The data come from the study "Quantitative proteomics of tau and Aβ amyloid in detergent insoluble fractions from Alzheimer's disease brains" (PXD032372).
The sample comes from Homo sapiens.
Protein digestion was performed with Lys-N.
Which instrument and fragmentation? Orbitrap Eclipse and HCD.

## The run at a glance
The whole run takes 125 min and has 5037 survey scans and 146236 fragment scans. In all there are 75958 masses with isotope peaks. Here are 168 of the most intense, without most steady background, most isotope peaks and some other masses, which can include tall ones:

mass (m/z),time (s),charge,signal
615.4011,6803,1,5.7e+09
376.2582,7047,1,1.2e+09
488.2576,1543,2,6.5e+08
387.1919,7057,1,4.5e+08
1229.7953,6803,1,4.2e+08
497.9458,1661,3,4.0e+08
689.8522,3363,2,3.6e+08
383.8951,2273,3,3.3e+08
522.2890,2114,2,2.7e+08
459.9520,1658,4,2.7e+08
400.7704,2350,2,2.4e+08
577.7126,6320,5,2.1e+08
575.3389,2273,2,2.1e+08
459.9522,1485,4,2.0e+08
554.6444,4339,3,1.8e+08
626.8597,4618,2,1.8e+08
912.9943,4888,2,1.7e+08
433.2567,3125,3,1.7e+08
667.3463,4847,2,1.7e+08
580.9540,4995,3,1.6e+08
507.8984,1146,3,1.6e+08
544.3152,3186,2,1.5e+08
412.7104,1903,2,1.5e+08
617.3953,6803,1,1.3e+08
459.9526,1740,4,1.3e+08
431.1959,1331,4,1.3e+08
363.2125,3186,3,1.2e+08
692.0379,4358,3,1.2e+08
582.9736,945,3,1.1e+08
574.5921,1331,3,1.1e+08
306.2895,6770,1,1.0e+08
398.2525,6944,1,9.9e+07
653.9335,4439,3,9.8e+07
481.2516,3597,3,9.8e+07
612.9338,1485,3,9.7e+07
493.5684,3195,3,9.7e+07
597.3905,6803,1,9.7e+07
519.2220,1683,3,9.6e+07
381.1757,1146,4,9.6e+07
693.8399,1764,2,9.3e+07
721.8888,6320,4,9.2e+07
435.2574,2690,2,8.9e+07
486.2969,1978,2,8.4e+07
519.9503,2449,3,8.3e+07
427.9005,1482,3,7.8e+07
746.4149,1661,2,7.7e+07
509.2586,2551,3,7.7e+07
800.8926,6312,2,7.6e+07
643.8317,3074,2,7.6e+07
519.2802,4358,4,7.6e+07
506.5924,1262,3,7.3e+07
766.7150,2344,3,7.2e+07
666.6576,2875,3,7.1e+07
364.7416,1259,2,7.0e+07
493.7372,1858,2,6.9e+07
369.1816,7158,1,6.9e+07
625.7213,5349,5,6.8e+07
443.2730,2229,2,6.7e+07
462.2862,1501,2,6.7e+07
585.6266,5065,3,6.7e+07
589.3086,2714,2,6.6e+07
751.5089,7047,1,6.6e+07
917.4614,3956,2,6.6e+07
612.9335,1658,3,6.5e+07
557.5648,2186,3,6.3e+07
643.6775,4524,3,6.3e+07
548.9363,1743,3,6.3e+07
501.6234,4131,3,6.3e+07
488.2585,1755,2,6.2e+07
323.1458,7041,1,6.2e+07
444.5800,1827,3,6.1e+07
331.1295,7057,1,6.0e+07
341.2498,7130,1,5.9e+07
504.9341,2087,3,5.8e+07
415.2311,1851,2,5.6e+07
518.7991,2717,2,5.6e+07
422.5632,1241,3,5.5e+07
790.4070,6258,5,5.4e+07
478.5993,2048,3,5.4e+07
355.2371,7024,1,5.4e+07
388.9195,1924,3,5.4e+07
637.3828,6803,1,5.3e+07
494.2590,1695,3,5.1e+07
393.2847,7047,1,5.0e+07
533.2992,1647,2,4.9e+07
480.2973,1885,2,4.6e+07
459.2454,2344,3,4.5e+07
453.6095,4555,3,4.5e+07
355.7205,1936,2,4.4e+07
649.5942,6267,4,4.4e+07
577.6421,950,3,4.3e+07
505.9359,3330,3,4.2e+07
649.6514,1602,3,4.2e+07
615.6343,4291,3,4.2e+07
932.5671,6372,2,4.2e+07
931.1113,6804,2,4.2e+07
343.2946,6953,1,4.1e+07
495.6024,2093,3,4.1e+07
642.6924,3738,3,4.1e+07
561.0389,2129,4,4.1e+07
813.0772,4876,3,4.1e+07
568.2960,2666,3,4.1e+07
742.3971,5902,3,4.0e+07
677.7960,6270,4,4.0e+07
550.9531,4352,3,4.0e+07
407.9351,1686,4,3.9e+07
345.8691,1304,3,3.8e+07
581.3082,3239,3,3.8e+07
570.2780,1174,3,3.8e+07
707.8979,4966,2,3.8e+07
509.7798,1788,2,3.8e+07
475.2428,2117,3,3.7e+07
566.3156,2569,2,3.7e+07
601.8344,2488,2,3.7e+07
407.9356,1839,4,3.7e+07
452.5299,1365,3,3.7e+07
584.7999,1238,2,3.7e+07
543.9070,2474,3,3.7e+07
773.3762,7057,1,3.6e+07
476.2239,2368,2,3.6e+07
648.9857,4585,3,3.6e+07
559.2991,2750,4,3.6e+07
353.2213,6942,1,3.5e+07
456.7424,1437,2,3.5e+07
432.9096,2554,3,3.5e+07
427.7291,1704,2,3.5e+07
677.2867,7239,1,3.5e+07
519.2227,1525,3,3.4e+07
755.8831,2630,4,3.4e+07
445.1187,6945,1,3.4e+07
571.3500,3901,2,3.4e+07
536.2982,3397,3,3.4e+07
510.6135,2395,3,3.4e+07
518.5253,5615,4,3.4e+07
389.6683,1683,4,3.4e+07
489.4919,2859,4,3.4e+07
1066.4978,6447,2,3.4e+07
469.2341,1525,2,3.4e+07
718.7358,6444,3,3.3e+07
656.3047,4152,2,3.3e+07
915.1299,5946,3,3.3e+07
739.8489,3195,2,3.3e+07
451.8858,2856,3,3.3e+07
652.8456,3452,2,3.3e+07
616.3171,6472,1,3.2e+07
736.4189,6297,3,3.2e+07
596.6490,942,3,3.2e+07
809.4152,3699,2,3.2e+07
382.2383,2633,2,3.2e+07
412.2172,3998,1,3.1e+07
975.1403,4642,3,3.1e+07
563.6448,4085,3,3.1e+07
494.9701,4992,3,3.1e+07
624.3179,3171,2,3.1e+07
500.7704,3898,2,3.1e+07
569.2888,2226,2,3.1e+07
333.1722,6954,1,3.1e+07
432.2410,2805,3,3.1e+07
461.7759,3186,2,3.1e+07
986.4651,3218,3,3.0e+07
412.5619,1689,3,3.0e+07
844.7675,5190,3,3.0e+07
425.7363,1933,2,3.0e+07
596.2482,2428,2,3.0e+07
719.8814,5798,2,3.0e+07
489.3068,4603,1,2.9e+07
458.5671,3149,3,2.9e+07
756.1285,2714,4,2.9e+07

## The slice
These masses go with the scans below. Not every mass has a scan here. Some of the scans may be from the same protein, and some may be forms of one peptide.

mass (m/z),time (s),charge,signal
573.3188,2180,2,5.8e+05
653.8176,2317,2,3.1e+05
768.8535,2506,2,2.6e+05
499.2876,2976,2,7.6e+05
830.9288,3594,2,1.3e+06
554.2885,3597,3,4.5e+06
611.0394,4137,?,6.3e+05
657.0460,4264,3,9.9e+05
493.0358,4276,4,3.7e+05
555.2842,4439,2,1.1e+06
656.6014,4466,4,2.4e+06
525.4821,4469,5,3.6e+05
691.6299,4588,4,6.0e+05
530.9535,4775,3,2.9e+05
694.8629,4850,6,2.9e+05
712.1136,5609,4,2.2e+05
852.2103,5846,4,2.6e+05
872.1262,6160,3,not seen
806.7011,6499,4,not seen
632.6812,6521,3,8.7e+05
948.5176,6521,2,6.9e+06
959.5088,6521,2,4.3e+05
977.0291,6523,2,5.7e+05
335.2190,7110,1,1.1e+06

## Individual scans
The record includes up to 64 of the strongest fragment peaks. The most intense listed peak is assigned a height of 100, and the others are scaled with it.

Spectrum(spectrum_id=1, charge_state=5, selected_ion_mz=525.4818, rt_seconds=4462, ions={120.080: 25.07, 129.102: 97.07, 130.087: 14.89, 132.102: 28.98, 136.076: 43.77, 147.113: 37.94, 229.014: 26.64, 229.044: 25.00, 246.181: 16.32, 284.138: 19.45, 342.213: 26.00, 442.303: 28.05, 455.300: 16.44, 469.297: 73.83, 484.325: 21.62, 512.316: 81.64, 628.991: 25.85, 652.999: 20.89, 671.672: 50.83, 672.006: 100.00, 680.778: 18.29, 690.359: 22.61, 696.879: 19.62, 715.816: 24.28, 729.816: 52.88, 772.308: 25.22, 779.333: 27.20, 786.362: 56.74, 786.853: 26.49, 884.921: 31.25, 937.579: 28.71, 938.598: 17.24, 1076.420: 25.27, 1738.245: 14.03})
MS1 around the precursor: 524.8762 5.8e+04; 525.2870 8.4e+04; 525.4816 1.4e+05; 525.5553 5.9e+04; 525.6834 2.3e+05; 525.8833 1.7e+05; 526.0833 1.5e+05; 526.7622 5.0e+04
Fragment ions: 147.113 (y1); 246.181 (y2); 442.303 (y4); 937.579 (y8); 469.297 (y8++); 628.991 (y15+++); 671.672 (y17+++); 342.213 (b3); 455.300 (b4); 512.316 (b5); 129.102 (y1-H2O); 130.087 (y1-NH3); 484.325 (a5); 136.076 (Y immonium); 672.006 (y17+++ M+1)
Sequence: KVNLGVGAYRTDDC[+57.0215]HPWVLPVVK
Conf.: strong, 90%
Next best: none in contention
From: Aspartate aminotransferase, cytoplasmic (GOT1, P17174)

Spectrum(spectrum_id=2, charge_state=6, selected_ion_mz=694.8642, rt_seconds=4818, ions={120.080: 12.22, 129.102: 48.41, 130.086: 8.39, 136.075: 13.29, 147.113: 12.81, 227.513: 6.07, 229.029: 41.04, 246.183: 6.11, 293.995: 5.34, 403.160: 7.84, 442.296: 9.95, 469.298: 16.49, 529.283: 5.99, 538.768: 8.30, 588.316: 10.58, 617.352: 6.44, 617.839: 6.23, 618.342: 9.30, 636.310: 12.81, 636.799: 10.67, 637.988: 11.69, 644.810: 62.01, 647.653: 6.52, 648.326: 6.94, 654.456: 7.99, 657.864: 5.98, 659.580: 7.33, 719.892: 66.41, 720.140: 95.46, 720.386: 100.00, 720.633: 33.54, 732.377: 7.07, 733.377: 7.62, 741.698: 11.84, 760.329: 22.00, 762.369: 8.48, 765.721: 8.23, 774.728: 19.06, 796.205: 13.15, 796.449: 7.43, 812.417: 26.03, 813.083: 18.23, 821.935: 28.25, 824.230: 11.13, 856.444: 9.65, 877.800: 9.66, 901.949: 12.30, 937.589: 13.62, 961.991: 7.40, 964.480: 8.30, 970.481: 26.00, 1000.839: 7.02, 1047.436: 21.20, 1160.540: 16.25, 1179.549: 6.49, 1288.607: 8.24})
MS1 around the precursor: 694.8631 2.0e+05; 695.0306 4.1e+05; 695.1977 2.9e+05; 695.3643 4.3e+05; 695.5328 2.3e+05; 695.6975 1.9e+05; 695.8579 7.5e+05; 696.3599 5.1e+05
Relative to scan 1, this peptide measures about 1540.77 Da heavier. Recurring here: that scan's y1, y2, y4, y8 and y8++.
Fragment ions: 147.113 (y1); 246.183 (y2); 442.296 (y4); 654.456 (y6); 937.589 (y8); 469.298 (y8++); 617.839 (y10++); 538.768 (b9++); 1288.607 (b11); 644.810 (b11++); 129.102 (y1-H2O); 130.086 (y1-NH3); 636.310 (b11-NH3++); 762.369 (b13-H2O++); 120.080 (F immonium); 136.075 (Y immonium); 618.342 (y10++ M+1)
Sequence: KLTADFREDPDPRKVNLGVGAYRTDDC[+57.0215]HPWVLPVVK
Conf.: weak, 60%
Next best: none in contention
From: Aspartate aminotransferase, cytoplasmic (GOT1, P17174), if the peptide is right

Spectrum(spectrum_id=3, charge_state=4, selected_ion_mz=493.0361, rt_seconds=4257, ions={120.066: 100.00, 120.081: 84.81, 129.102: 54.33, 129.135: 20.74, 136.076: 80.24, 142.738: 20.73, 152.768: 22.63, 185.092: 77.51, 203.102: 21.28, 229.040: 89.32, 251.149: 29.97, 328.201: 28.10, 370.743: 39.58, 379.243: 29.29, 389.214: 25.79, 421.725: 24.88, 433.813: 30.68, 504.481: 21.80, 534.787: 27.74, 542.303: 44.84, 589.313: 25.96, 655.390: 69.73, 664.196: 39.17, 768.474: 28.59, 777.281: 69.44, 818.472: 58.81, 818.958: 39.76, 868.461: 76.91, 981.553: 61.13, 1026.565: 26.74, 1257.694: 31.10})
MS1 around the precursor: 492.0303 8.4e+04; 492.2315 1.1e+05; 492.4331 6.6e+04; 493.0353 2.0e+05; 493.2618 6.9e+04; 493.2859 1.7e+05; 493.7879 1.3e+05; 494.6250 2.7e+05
Fragment ions: 120.066 (y1); 379.243 (b3); 542.303 (b4); 655.390 (b5); 328.201 (b5++); 768.474 (b6); 818.472 (b15++); 203.102 (y2-H2O); 136.076 (Y immonium)
Sequence: KHIYLLPSGRINVSGLTT
Conf.: strong, 90%
Next best: none in contention
From: Aspartate aminotransferase, cytoplasmic (GOT1, P17174)

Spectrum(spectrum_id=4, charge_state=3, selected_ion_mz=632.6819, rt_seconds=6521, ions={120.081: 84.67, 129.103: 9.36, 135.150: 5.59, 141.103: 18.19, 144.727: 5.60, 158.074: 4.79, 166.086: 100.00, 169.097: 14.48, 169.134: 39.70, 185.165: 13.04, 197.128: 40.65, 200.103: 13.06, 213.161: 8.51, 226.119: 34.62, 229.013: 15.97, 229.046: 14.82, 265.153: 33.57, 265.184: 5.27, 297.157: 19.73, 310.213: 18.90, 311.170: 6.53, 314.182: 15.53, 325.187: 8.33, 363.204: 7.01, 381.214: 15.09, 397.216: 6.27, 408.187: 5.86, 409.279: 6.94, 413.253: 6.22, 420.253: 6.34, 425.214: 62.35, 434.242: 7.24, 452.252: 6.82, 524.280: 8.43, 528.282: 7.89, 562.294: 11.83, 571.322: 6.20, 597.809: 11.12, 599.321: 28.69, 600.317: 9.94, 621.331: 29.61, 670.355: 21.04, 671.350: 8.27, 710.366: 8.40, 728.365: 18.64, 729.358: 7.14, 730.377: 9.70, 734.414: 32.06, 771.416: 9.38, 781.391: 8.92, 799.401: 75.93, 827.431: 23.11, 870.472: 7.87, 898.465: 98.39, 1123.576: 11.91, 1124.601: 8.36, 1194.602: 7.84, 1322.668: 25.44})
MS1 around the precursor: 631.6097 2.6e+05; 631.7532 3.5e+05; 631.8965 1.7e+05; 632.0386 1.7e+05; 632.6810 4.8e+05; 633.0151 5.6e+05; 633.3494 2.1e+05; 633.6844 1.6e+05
Fragment ions: 166.086 (y1); 265.153 (y2); 169.097 (b2); 452.252 (b5); 599.321 (b6); 670.355 (b7); 799.401 (b8); 898.465 (b9); 1123.576 (b11); 1194.602 (b12); 1322.668 (b13); 434.242 (b5-H2O); 781.391 (b8-H2O); 141.103 (a2); 571.322 (a6); 870.472 (a9); 169.134 (internal-VP-CO); 185.165 (internal-VL-CO); 197.128 (internal-VP); 200.103 (internal-QA); 213.161 (internal-VL); 226.119 (internal-PQ); 297.157 (internal-PQA); 310.213 (internal-PVL); 325.187 (internal-VPQ); 381.214 (internal-PPSV); 409.279 (internal-PVLV); 425.214 (internal-PQAQ); 528.282 (internal-PPSVF); 621.331 (internal-PQAQPV); 120.081 (F immonium)
Sequence: APPSVFAEVPQAQPVLVF
Conf.: very strong, 99%
Next best: none in contention
From: Aspartate aminotransferase, cytoplasmic (GOT1, P17174)

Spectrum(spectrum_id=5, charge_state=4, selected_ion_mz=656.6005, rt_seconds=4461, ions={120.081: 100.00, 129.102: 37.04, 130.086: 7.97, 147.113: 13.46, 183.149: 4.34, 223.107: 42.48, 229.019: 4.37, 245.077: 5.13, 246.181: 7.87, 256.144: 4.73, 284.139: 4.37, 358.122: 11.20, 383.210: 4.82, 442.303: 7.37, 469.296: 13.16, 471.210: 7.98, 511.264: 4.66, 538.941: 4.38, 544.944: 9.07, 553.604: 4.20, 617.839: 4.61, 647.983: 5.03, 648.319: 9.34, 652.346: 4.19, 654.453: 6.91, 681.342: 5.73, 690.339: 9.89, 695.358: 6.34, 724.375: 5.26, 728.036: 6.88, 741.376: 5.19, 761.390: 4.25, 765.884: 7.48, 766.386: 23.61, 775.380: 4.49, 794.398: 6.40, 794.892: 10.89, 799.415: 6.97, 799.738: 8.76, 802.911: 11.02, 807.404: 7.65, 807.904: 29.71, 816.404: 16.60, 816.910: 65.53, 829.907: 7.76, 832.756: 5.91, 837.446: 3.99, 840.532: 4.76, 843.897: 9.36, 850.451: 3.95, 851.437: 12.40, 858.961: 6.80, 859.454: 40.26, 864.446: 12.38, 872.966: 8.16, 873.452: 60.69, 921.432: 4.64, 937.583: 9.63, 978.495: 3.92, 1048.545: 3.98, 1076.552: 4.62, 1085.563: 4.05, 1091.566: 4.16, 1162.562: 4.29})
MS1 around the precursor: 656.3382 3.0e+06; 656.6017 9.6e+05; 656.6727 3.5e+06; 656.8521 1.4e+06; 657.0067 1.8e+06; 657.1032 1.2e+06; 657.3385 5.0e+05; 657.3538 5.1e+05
Same neutral mass as scan 1, at another charge and at about the same time. The peaks in common include scan 1's y1, y2, y4, y8 and y8++.
Fragment ions: 147.113 (y1); 246.181 (y2); 442.303 (y4); 654.453 (y6); 840.532 (y7); 937.583 (y8); 469.296 (y8++); 617.839 (y10++); 978.495 (y16++); 761.390 (y20+++); 799.415 (y21+++); 695.358 (b13++); 775.380 (b14++); 843.897 (b15++); 690.339 (b18+++); 728.036 (b19+++); 129.102 (y1-H2O); 130.086 (y1-NH3); 652.346 (prec-NH3++++)
Sequence: KVNLGVGAYRTDDC[+57.0215]HPWVLPVVK
Conf.: very strong, 99%
Next best: none in contention
From: Aspartate aminotransferase, cytoplasmic (GOT1, P17174)

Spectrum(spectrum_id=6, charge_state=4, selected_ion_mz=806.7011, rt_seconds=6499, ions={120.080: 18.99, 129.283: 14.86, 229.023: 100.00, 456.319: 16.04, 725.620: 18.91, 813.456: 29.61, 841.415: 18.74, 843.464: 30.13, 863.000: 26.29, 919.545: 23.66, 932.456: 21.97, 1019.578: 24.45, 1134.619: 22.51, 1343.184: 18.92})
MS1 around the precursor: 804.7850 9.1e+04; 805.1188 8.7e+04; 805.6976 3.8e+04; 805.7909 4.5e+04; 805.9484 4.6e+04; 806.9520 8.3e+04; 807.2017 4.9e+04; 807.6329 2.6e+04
Fragment ions: 813.456 (y14++); 863.000 (y15++); 919.545 (y16++); 1019.578 (y18++); 1134.619 (y20++); 843.464 (b9); 120.080 (b3-H2O++)
Sequence: KGAASSVLELTEAELVTAEAVRSVWQRILP
Conf.: weak, 60%
Next best: none in contention
From: Cytosolic 10-formyltetrahydrofolate dehydrogenase (ALDH1L1, O75891), if the peptide is right

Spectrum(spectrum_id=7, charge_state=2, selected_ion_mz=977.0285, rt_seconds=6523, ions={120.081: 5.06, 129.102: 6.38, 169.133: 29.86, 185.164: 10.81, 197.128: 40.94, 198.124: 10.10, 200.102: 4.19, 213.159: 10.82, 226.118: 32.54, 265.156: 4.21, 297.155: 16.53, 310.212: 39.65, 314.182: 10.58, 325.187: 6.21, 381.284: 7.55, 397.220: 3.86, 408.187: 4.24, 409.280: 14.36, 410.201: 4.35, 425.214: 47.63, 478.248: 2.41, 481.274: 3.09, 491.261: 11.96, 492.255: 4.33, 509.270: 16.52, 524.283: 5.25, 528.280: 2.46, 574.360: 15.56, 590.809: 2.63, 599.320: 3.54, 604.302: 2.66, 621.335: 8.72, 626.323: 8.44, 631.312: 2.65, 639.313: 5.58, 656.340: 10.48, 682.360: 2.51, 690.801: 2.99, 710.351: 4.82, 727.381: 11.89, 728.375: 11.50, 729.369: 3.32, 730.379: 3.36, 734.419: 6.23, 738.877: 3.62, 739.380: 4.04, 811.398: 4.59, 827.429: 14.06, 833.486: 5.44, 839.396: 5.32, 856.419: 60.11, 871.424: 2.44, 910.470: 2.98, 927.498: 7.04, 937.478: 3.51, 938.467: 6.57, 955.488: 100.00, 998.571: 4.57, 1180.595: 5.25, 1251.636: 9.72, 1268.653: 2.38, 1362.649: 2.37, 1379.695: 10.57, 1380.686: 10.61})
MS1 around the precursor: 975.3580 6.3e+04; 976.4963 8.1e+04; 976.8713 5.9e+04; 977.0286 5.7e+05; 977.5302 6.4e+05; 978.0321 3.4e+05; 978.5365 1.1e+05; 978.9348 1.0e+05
Fragment ions: 265.156 (y2); 574.360 (y5); 998.571 (y9); 226.118 (b2); 410.201 (b4); 509.270 (b5); 656.340 (b6); 727.381 (b7); 856.419 (b8); 955.488 (b9); 1180.595 (b11); 1251.636 (b12); 1379.695 (b13); 491.261 (b5-H2O); 937.478 (b9-H2O); 198.124 (a2); 481.274 (a5); 927.498 (a9); 169.133 (internal-VP-CO); 185.164 (internal-VL-CO); 197.128 (internal-VP); 200.102 (internal-QA); 213.159 (internal-VL); 297.155 (internal-PQA); 310.212 (internal-PVL); 325.187 (internal-VPQ); 409.280 (internal-PVLV); 425.214 (internal-PQAQ); 528.280 (internal-PPSVF); 599.320 (internal-PPSVFA); 621.335 (internal-PQAQPV); 631.312 (internal-PSVFAE); 120.081 (F immonium); 1380.686 (b13 M+1)
Sequence: [+57.0215]-APPSVFAEVPQAQPVLVF
Conf.: weak, 45%
Next best: none in contention
From: Aspartate aminotransferase, cytoplasmic (GOT1, P17174), if the peptide is right

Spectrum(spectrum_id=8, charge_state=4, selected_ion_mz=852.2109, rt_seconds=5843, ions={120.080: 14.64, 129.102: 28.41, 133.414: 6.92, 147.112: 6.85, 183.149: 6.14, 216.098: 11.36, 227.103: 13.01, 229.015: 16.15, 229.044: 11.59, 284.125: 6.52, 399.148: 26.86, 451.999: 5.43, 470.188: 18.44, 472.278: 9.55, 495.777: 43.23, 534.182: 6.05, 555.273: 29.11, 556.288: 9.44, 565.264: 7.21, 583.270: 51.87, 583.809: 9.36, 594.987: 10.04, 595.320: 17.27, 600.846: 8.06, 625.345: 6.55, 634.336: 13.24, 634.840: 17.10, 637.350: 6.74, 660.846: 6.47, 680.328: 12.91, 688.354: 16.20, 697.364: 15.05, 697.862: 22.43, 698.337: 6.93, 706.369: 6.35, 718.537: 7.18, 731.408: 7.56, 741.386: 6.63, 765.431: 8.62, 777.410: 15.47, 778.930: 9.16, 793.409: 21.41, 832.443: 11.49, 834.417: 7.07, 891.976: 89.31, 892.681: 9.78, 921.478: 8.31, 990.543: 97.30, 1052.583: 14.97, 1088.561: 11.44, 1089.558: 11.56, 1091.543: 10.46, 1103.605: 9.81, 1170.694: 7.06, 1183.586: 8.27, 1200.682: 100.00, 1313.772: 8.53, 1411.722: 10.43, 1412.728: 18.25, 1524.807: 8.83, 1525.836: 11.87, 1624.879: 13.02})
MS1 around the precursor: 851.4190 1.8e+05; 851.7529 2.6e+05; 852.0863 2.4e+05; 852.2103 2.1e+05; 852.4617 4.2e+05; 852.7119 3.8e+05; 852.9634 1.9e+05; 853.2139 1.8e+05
Fragment ions: 472.278 (y5); 765.431 (y7); 990.543 (y10); 495.777 (y10++); 1200.682 (y12); 600.846 (y12++); 1313.772 (y13); 778.930 (y16++); 891.976 (y18++); 594.987 (y18+++); 1052.583 (b9); 583.809 (b10++); 634.336 (b11++); 1411.722 (b13); 706.369 (b13++); 1524.807 (b14); 921.478 (b8-H2O); 697.364 (b13-H2O++); 216.098 (internal-NT); 227.103 (internal-PE); 284.125 (internal-PEG); 399.148 (internal-PEGD); 470.188 (internal-PEGDA); 583.270 (internal-PEGDAL); 120.080 (F immonium); 595.320 (y18+++ M+1); 634.840 (b11++ M+1); 697.862 (b13-H2O++ M+1)
Sequence: KLTFFNSTLNTSGLVPEGDALPIPGAHRPGVVT
Conf.: strong, 90%
Next best: none in contention
From: Cytosolic 10-formyltetrahydrofolate dehydrogenase (ALDH1L1, O75891)
Likely co-fragmented peptide: KDVSSLFPDVVNC[+57.0215]MQTDNLELK [z=3] - 147.112 (y1); 777.410 (b7); 832.443 (y7); 1088.561 (b10); 1091.543 (y9)

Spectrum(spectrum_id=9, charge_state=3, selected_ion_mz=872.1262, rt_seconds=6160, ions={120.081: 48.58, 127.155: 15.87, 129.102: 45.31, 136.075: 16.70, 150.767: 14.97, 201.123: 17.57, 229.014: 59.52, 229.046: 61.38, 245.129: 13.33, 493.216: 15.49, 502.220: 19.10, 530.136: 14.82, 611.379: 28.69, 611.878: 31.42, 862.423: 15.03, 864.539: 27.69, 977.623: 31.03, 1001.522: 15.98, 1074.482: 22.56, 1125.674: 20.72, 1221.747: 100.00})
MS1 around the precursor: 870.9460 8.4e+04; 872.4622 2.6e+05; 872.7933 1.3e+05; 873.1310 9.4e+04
Fragment ions: 864.539 (y7); 977.623 (y8); 1221.747 (y10); 611.379 (y10++); 502.220 (b8++); 1074.482 (b9); 493.216 (b8-H2O++); 245.129 (internal-PF); 120.081 (F immonium); 136.075 (Y immonium); 611.878 (y10++ M+1)
Sequence: KM[+15.9949]C[+57.0215]LYFGSAFATPFLVVRHQLL
Conf.: weak, 60%
Next best: none in contention
From: Cytochrome c oxidase subunit 7C, mitochondrial (COX7C, P15954), if the peptide is right

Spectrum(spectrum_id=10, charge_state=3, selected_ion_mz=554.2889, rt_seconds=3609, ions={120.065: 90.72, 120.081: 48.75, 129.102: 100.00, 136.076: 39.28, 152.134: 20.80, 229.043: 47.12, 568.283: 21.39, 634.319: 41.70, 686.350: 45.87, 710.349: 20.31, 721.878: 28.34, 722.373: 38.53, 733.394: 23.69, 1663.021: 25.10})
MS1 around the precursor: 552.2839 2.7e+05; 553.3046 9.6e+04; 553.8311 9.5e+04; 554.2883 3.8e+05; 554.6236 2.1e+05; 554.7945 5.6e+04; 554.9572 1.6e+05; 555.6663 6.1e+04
Fragment ions: 120.065 (y1); 634.319 (b5); 733.394 (b6); 686.350 (b12++); 136.076 (Y immonium)
Sequence: KNLDYVATSIHEAVT
Conf.: strong, 90%
Next best: none in contention
From: Aspartate aminotransferase, cytoplasmic (GOT1, P17174)

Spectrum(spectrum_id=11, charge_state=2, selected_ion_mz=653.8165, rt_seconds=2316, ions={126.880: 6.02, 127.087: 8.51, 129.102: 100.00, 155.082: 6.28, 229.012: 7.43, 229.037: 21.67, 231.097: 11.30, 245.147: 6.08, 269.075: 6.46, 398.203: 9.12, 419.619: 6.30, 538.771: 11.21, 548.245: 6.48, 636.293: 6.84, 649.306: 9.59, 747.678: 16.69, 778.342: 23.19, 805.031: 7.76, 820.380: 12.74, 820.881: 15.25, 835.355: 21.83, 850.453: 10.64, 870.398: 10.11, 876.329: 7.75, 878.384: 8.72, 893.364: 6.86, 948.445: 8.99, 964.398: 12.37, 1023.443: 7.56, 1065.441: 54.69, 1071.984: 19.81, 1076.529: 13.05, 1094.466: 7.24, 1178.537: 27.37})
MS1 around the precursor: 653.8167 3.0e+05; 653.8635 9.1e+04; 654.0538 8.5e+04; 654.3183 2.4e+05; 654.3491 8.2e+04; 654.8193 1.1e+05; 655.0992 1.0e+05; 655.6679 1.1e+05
Fragment ions: 231.097 (y2); 778.342 (y6); 893.364 (y7); 964.398 (y8); 1065.441 (y9); 1178.537 (y10); 1076.529 (b9); 538.771 (b9++); 876.329 (y7-NH3); 548.245 (internal-DFRE)
Sequence: KLTADFREDPD
Conf.: very strong, 99%
Next best: none in contention
From: Aspartate aminotransferase, cytoplasmic (GOT1, P17174)

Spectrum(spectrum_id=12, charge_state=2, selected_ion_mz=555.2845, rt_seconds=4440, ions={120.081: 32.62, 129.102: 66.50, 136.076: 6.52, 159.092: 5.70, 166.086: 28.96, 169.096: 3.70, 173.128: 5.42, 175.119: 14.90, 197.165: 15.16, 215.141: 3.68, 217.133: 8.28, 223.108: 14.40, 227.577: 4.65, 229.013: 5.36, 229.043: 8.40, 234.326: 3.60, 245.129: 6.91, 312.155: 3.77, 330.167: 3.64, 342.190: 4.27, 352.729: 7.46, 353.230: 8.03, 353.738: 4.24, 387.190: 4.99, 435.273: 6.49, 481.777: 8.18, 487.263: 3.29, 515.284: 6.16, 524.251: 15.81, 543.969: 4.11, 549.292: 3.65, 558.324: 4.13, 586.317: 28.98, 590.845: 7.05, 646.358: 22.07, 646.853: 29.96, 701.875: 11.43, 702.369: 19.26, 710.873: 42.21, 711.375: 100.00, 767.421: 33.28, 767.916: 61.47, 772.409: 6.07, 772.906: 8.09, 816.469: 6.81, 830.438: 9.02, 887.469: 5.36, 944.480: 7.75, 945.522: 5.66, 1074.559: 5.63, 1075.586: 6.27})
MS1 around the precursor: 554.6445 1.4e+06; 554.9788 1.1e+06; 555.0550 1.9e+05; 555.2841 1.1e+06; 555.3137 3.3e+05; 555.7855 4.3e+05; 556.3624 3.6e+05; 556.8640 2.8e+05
Fragment ions: 166.086 (y1); 223.108 (y2); 524.251 (y5); 515.284 (b5); 586.317 (b6); 342.190 (b7++); 830.438 (b8); 887.469 (b9); 944.480 (b10); 558.324 (a6); 387.190 (internal-TDVA); 120.081 (F immonium)
Sequence: KTDVAAPFGGF
Conf.: very strong, 99%
Next best: none in contention
From: Cytosolic 10-formyltetrahydrofolate dehydrogenase (ALDH1L1, O75891)

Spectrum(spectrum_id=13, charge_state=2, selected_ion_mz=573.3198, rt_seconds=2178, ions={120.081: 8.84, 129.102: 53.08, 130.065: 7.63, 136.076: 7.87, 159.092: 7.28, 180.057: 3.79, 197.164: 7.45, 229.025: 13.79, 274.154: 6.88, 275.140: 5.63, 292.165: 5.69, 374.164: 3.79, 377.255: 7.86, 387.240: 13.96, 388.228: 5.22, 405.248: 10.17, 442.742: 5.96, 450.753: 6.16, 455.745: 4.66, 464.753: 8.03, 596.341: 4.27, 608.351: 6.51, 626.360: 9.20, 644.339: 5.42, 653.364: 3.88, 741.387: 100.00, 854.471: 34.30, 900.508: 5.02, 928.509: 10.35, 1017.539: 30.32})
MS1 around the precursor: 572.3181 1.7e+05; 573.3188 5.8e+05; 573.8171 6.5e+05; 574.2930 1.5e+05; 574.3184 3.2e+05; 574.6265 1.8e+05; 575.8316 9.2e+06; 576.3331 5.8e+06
Fragment ions: 644.339 (y6); 741.387 (y7); 854.471 (y8); 1017.539 (y9); 292.165 (b2); 405.248 (b3); 274.154 (b2-H2O); 275.140 (b2-NH3); 387.240 (b3-H2O); 388.228 (b3-NH3); 377.255 (a3); 608.351 (internal-PSRGPL); 136.076 (Y immonium)
Sequence: KYIPSRGPLD
Conf.: strong, 85%
Next best: none in contention
From: Large ribosomal subunit protein uL16 (RPL10, P27635)

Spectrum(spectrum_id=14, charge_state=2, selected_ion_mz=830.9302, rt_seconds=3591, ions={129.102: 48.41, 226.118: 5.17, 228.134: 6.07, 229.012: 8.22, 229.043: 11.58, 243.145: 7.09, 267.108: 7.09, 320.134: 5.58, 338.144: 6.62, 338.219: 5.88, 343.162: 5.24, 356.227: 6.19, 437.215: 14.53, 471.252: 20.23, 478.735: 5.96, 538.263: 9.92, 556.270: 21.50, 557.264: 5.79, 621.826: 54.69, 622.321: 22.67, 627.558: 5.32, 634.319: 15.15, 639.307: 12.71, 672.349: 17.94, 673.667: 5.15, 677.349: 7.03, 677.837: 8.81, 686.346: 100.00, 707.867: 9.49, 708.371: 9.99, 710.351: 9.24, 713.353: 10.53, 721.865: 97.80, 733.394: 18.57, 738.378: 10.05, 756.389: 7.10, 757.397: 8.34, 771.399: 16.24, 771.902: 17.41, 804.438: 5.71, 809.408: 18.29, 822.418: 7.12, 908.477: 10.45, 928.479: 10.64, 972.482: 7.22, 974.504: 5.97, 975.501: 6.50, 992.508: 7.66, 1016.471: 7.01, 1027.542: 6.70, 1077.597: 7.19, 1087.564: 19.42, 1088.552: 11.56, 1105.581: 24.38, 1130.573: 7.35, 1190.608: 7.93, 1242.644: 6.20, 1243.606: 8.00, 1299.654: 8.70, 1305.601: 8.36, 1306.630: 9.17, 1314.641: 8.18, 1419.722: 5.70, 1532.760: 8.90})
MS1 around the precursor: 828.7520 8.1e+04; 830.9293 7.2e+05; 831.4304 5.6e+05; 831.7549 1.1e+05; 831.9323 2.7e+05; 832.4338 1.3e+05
Same neutral mass as scan 10, in a different charge state and at about the same time. The peaks in common include that scan's b5, b6 and b12++.
Fragment ions: 556.270 (y5); 756.389 (y7); 928.479 (y9); 1027.542 (y10); 1190.608 (y11); 1532.760 (y14); 243.145 (b2); 356.227 (b3); 471.252 (b4); 634.319 (b5); 733.394 (b6); 804.438 (b7); 992.508 (b9); 1105.581 (b10); 1242.644 (b11); 621.826 (b11++); 686.346 (b12++); 721.865 (b13++); 771.399 (b14++); 538.263 (y5-H2O); 738.378 (y7-H2O); 226.118 (b2-NH3); 338.219 (b3-H2O); 974.504 (b9-H2O); 1087.564 (b10-H2O); 1088.552 (b10-NH3); 677.349 (b12-H2O++); 677.837 (b12-NH3++); 713.353 (b13-NH3++); 1077.597 (a10); 822.418 (prec-NH3++); 228.134 (internal-NL); 267.108 (internal-HE); 320.134 (internal-HEA-H2O); 338.144 (internal-HEA); 343.162 (internal-NLD); 437.215 (internal-HEAV); 771.902 (b14++ M+1); 975.501 (b9-H2O M+1)
Sequence: KNLDYVATSIHEAVT
Conf.: very strong, 99%
Next best: none in contention
From: Aspartate aminotransferase, cytoplasmic (GOT1, P17174)

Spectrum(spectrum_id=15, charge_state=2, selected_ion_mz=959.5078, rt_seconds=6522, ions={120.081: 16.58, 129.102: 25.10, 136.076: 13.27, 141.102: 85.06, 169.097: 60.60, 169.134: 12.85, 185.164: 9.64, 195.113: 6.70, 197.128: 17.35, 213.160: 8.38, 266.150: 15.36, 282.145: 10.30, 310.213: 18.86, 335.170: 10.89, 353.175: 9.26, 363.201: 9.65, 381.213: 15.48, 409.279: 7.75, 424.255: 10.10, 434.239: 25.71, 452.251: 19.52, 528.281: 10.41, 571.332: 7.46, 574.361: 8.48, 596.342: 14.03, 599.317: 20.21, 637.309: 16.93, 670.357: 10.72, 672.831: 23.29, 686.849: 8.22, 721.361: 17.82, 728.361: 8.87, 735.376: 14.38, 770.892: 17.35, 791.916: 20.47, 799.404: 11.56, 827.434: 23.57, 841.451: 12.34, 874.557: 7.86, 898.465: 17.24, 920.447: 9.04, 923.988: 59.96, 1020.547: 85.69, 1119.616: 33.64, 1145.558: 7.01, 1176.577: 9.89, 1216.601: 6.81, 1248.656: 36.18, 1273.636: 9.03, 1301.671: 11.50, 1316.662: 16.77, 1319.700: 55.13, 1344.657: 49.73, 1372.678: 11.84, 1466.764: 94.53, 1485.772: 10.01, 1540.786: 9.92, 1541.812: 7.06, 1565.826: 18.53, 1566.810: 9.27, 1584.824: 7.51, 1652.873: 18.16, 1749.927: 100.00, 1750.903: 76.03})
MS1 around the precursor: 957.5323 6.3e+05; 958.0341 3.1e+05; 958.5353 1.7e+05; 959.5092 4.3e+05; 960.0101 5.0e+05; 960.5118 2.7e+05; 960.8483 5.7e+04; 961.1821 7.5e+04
Fragment ions: none made
Sequence: unassigned

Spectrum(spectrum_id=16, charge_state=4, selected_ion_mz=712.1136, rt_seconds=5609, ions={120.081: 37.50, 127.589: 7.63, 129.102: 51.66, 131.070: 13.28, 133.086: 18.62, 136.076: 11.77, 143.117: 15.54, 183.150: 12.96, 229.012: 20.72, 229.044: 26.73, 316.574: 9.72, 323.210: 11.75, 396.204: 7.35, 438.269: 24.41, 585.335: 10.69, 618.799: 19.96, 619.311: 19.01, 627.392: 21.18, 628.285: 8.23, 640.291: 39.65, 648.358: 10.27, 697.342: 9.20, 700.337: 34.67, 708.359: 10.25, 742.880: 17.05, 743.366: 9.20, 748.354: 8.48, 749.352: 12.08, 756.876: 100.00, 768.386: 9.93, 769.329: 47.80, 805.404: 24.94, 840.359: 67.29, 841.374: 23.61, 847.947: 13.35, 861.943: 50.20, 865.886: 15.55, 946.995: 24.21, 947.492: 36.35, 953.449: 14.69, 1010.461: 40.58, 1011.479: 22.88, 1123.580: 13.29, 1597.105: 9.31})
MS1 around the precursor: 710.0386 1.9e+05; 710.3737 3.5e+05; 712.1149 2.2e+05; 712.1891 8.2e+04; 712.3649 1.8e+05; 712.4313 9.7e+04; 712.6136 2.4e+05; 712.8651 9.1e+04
Fragment ions: 640.291 (y5); 769.329 (y6); 840.359 (y7); 953.449 (y8); 1010.461 (y9); 743.366 (b7); 618.799 (b11++); 700.337 (b12++); 756.876 (b13++); 805.404 (b14++); 861.943 (b15++); 946.995 (b17++); 748.354 (b13-NH3++); 120.081 (F immonium); 136.076 (Y immonium); 947.492 (b17++ M+1)
Sequence: KIANDNSLNHEYLPILGLAEFRSC[+57.0215]A
Conf.: strong, 90%
Next best: none in contention
From: Aspartate aminotransferase, cytoplasmic (GOT1, P17174)

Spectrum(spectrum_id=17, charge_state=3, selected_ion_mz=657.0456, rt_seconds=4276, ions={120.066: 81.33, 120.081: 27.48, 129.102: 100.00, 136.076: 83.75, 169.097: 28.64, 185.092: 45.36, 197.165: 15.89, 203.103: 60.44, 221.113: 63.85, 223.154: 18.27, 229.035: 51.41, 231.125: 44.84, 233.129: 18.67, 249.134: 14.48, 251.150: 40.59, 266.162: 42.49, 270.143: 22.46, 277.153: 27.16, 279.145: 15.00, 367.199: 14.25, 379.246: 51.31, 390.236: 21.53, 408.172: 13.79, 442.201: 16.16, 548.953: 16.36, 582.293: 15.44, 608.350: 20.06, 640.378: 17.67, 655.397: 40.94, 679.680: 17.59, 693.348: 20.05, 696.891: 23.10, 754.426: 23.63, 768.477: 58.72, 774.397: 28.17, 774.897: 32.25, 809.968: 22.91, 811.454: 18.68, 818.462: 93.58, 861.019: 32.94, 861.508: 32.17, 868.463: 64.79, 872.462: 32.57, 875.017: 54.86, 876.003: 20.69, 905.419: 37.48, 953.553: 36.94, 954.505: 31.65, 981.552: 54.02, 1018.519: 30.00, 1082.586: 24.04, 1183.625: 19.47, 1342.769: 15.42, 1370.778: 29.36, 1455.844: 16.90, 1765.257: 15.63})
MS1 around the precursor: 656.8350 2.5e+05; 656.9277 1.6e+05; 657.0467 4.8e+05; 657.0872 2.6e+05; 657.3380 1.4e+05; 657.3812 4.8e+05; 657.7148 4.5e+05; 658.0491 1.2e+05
Same neutral mass as scan 3, in a different charge state and at about the same time. Recurring here: that scan's b3, b5, b6, b15++ and y1.
Fragment ions: 120.066 (y1); 221.113 (y2); 266.162 (b2); 379.246 (b3); 655.397 (b5); 768.477 (b6); 818.462 (b15++); 875.017 (b16++); 203.103 (y2-H2O); 249.134 (b2-NH3); 809.968 (b15-NH3++); 390.236 (internal-IYL); 136.076 (Y immonium)
Sequence: KHIYLLPSGRINVSGLTT
Conf.: strong, 90%
Next best: none in contention
From: Aspartate aminotransferase, cytoplasmic (GOT1, P17174)

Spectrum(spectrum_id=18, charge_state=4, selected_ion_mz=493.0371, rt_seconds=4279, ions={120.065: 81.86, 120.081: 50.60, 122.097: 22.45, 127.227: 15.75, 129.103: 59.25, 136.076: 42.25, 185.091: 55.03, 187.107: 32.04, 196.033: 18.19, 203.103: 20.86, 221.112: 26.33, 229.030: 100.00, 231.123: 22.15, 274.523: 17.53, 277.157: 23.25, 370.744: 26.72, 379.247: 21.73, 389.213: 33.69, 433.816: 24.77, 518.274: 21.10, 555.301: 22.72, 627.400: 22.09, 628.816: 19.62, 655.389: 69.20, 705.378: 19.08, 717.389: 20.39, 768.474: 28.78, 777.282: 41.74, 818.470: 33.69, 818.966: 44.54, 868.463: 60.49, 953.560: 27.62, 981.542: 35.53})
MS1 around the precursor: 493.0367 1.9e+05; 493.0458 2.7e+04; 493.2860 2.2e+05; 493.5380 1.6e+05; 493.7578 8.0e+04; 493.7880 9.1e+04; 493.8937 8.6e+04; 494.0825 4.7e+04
The same precursor as scan 3 and at about the same time. Recurring here: that scan's b3, b5, b6, b15++ and y1.
Fragment ions: 120.065 (y1); 221.112 (y2); 379.247 (b3); 655.389 (b5); 768.474 (b6); 818.470 (b15++); 203.103 (y2-H2O); 627.400 (a5); 136.076 (Y immonium); 818.966 (b15++ M+1)
Sequence: KHIYLLPSGRINVSGLTT
Conf.: strong, 90%
Next best: none in contention
From: Aspartate aminotransferase, cytoplasmic (GOT1, P17174)

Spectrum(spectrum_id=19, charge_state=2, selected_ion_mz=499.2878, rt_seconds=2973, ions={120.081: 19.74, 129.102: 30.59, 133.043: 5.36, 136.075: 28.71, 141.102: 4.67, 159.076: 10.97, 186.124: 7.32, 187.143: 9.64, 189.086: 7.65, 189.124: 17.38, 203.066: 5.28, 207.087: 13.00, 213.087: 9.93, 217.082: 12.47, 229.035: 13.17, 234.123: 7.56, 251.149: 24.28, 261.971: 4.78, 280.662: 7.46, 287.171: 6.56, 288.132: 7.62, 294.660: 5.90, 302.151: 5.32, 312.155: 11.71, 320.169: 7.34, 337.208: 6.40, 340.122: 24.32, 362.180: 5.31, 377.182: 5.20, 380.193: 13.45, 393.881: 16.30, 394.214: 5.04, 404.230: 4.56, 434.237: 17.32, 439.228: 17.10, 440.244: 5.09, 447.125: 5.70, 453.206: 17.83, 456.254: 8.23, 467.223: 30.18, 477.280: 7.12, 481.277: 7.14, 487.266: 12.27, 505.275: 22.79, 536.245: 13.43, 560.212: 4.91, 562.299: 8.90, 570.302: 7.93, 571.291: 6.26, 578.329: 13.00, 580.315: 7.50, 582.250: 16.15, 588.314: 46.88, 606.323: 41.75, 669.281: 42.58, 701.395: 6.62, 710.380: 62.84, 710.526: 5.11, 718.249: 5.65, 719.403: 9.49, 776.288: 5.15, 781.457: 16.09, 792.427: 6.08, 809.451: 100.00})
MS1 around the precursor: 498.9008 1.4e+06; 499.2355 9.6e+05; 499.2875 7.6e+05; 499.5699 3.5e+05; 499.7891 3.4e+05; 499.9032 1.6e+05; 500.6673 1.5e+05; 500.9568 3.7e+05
Fragment ions: 189.124 (y2); 186.124 (b2); 710.380 (b7); 809.451 (b8); 481.277 (b5-NH3); 578.329 (b6-NH3); 792.427 (b8-NH3); 781.457 (a8); 312.155 (internal-PDV)
Sequence: KGQALPDVVA
Conf.: strong, 90%
Next best: none in contention
From: Cytosolic 10-formyltetrahydrofolate dehydrogenase (ALDH1L1, O75891)

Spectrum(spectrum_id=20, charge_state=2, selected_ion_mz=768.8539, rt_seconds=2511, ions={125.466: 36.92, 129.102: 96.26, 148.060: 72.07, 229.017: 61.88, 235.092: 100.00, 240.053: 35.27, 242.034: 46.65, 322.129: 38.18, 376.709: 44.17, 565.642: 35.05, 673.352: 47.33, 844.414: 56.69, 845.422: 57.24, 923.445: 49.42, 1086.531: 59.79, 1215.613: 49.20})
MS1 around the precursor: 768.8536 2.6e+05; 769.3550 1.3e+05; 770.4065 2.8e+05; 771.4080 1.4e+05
Fragment ions: 148.060 (y1); 235.092 (y2); 673.352 (b6); 844.414 (b8); 1086.531 (b10); 845.422 (b8 M+1)
Sequence: KESTNLGNLEESSE
Conf.: strong, 90%
Next best: none in contention
From: Rab proteins geranylgeranyltransferase component A 1 (CHM, P24386)

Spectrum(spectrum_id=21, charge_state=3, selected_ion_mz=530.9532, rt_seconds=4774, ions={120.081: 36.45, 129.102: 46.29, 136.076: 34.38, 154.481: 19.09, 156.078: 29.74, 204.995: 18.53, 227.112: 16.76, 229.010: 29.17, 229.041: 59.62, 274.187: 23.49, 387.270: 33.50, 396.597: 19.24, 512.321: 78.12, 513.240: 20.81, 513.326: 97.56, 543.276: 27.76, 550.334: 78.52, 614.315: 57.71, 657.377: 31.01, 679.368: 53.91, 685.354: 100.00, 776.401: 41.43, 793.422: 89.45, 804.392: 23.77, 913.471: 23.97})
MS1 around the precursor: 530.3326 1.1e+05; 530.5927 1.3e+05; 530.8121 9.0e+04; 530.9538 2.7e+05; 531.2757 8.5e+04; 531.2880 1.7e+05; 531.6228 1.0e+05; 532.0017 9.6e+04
Fragment ions: 274.187 (y2); 387.270 (y3); 550.334 (y4); 679.368 (y5); 793.422 (y6); 543.276 (b5); 614.315 (b6); 685.354 (b7); 776.401 (y6-NH3); 136.076 (Y immonium)
Sequence: KDLGEAALNEYLRV
Conf.: very strong, 99%
Next best: none in contention
From: Cytosolic 10-formyltetrahydrofolate dehydrogenase (ALDH1L1, O75891)

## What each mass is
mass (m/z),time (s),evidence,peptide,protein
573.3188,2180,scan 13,KYIPSRGPLD,RPL10
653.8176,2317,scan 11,KLTADFREDPD,GOT1
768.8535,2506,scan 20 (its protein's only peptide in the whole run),KESTNLGNLEESSE,CHM (rests on one peptide)
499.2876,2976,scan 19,KGQALPDVVA,ALDH1L1
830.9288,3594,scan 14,KNLDYVATSIHEAVT,GOT1
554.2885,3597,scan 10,KNLDYVATSIHEAVT,GOT1
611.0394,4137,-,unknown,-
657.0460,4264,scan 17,KHIYLLPSGRINVSGLTT,GOT1
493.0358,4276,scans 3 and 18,KHIYLLPSGRINVSGLTT,GOT1
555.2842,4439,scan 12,KTDVAAPFGGF,ALDH1L1
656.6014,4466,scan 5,KVNLGVGAYRTDDC[+57.0215]HPWVLPVVK,GOT1
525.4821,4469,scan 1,KVNLGVGAYRTDDC[+57.0215]HPWVLPVVK,GOT1
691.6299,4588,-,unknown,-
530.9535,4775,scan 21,KDLGEAALNEYLRV,ALDH1L1
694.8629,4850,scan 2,KLTADFREDPDPRKVNLGVGAYRTDDC[+57.0215]HPWVLPVVK (uncertain),"GOT1, if the peptide is right"
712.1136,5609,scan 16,KIANDNSLNHEYLPILGLAEFRSC[+57.0215]A,GOT1
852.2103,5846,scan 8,KLTFFNSTLNTSGLVPEGDALPIPGAHRPGVVT,ALDH1L1
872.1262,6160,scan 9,KM[+15.9949]C[+57.0215]LYFGSAFATPFLVVRHQLL (uncertain),"COX7C, if the peptide is right"
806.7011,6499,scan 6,KGAASSVLELTEAELVTAEAVRSVWQRILP (uncertain),"ALDH1L1, if the peptide is right"
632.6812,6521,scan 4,APPSVFAEVPQAQPVLVF,GOT1
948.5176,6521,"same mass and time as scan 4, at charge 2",APPSVFAEVPQAQPVLVF,GOT1
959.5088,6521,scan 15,unknown,-
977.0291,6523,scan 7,[+57.0215]-APPSVFAEVPQAQPVLVF (only a guess),"GOT1, if the peptide is right"
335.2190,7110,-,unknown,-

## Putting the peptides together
- Scans 1, 3, 4, 5, 10, 11, 14, 16, 17 and 18: 6 peptides of Aspartate aminotransferase, cytoplasmic (GOT1, P17174). These scans cover residues 2-30, 33-55, 60-84 and 378-410 of its 413 residues. Scans 2 and 7 may belong here too.
- Scans 8, 12, 19 and 21: 4 peptides of Cytosolic 10-formyltetrahydrofolate dehydrogenase (ALDH1L1, O75891). These scans cover residues 62-71, 241-273, 865-875 and 882-895 of its 902 residues. Scan 6 may belong here too.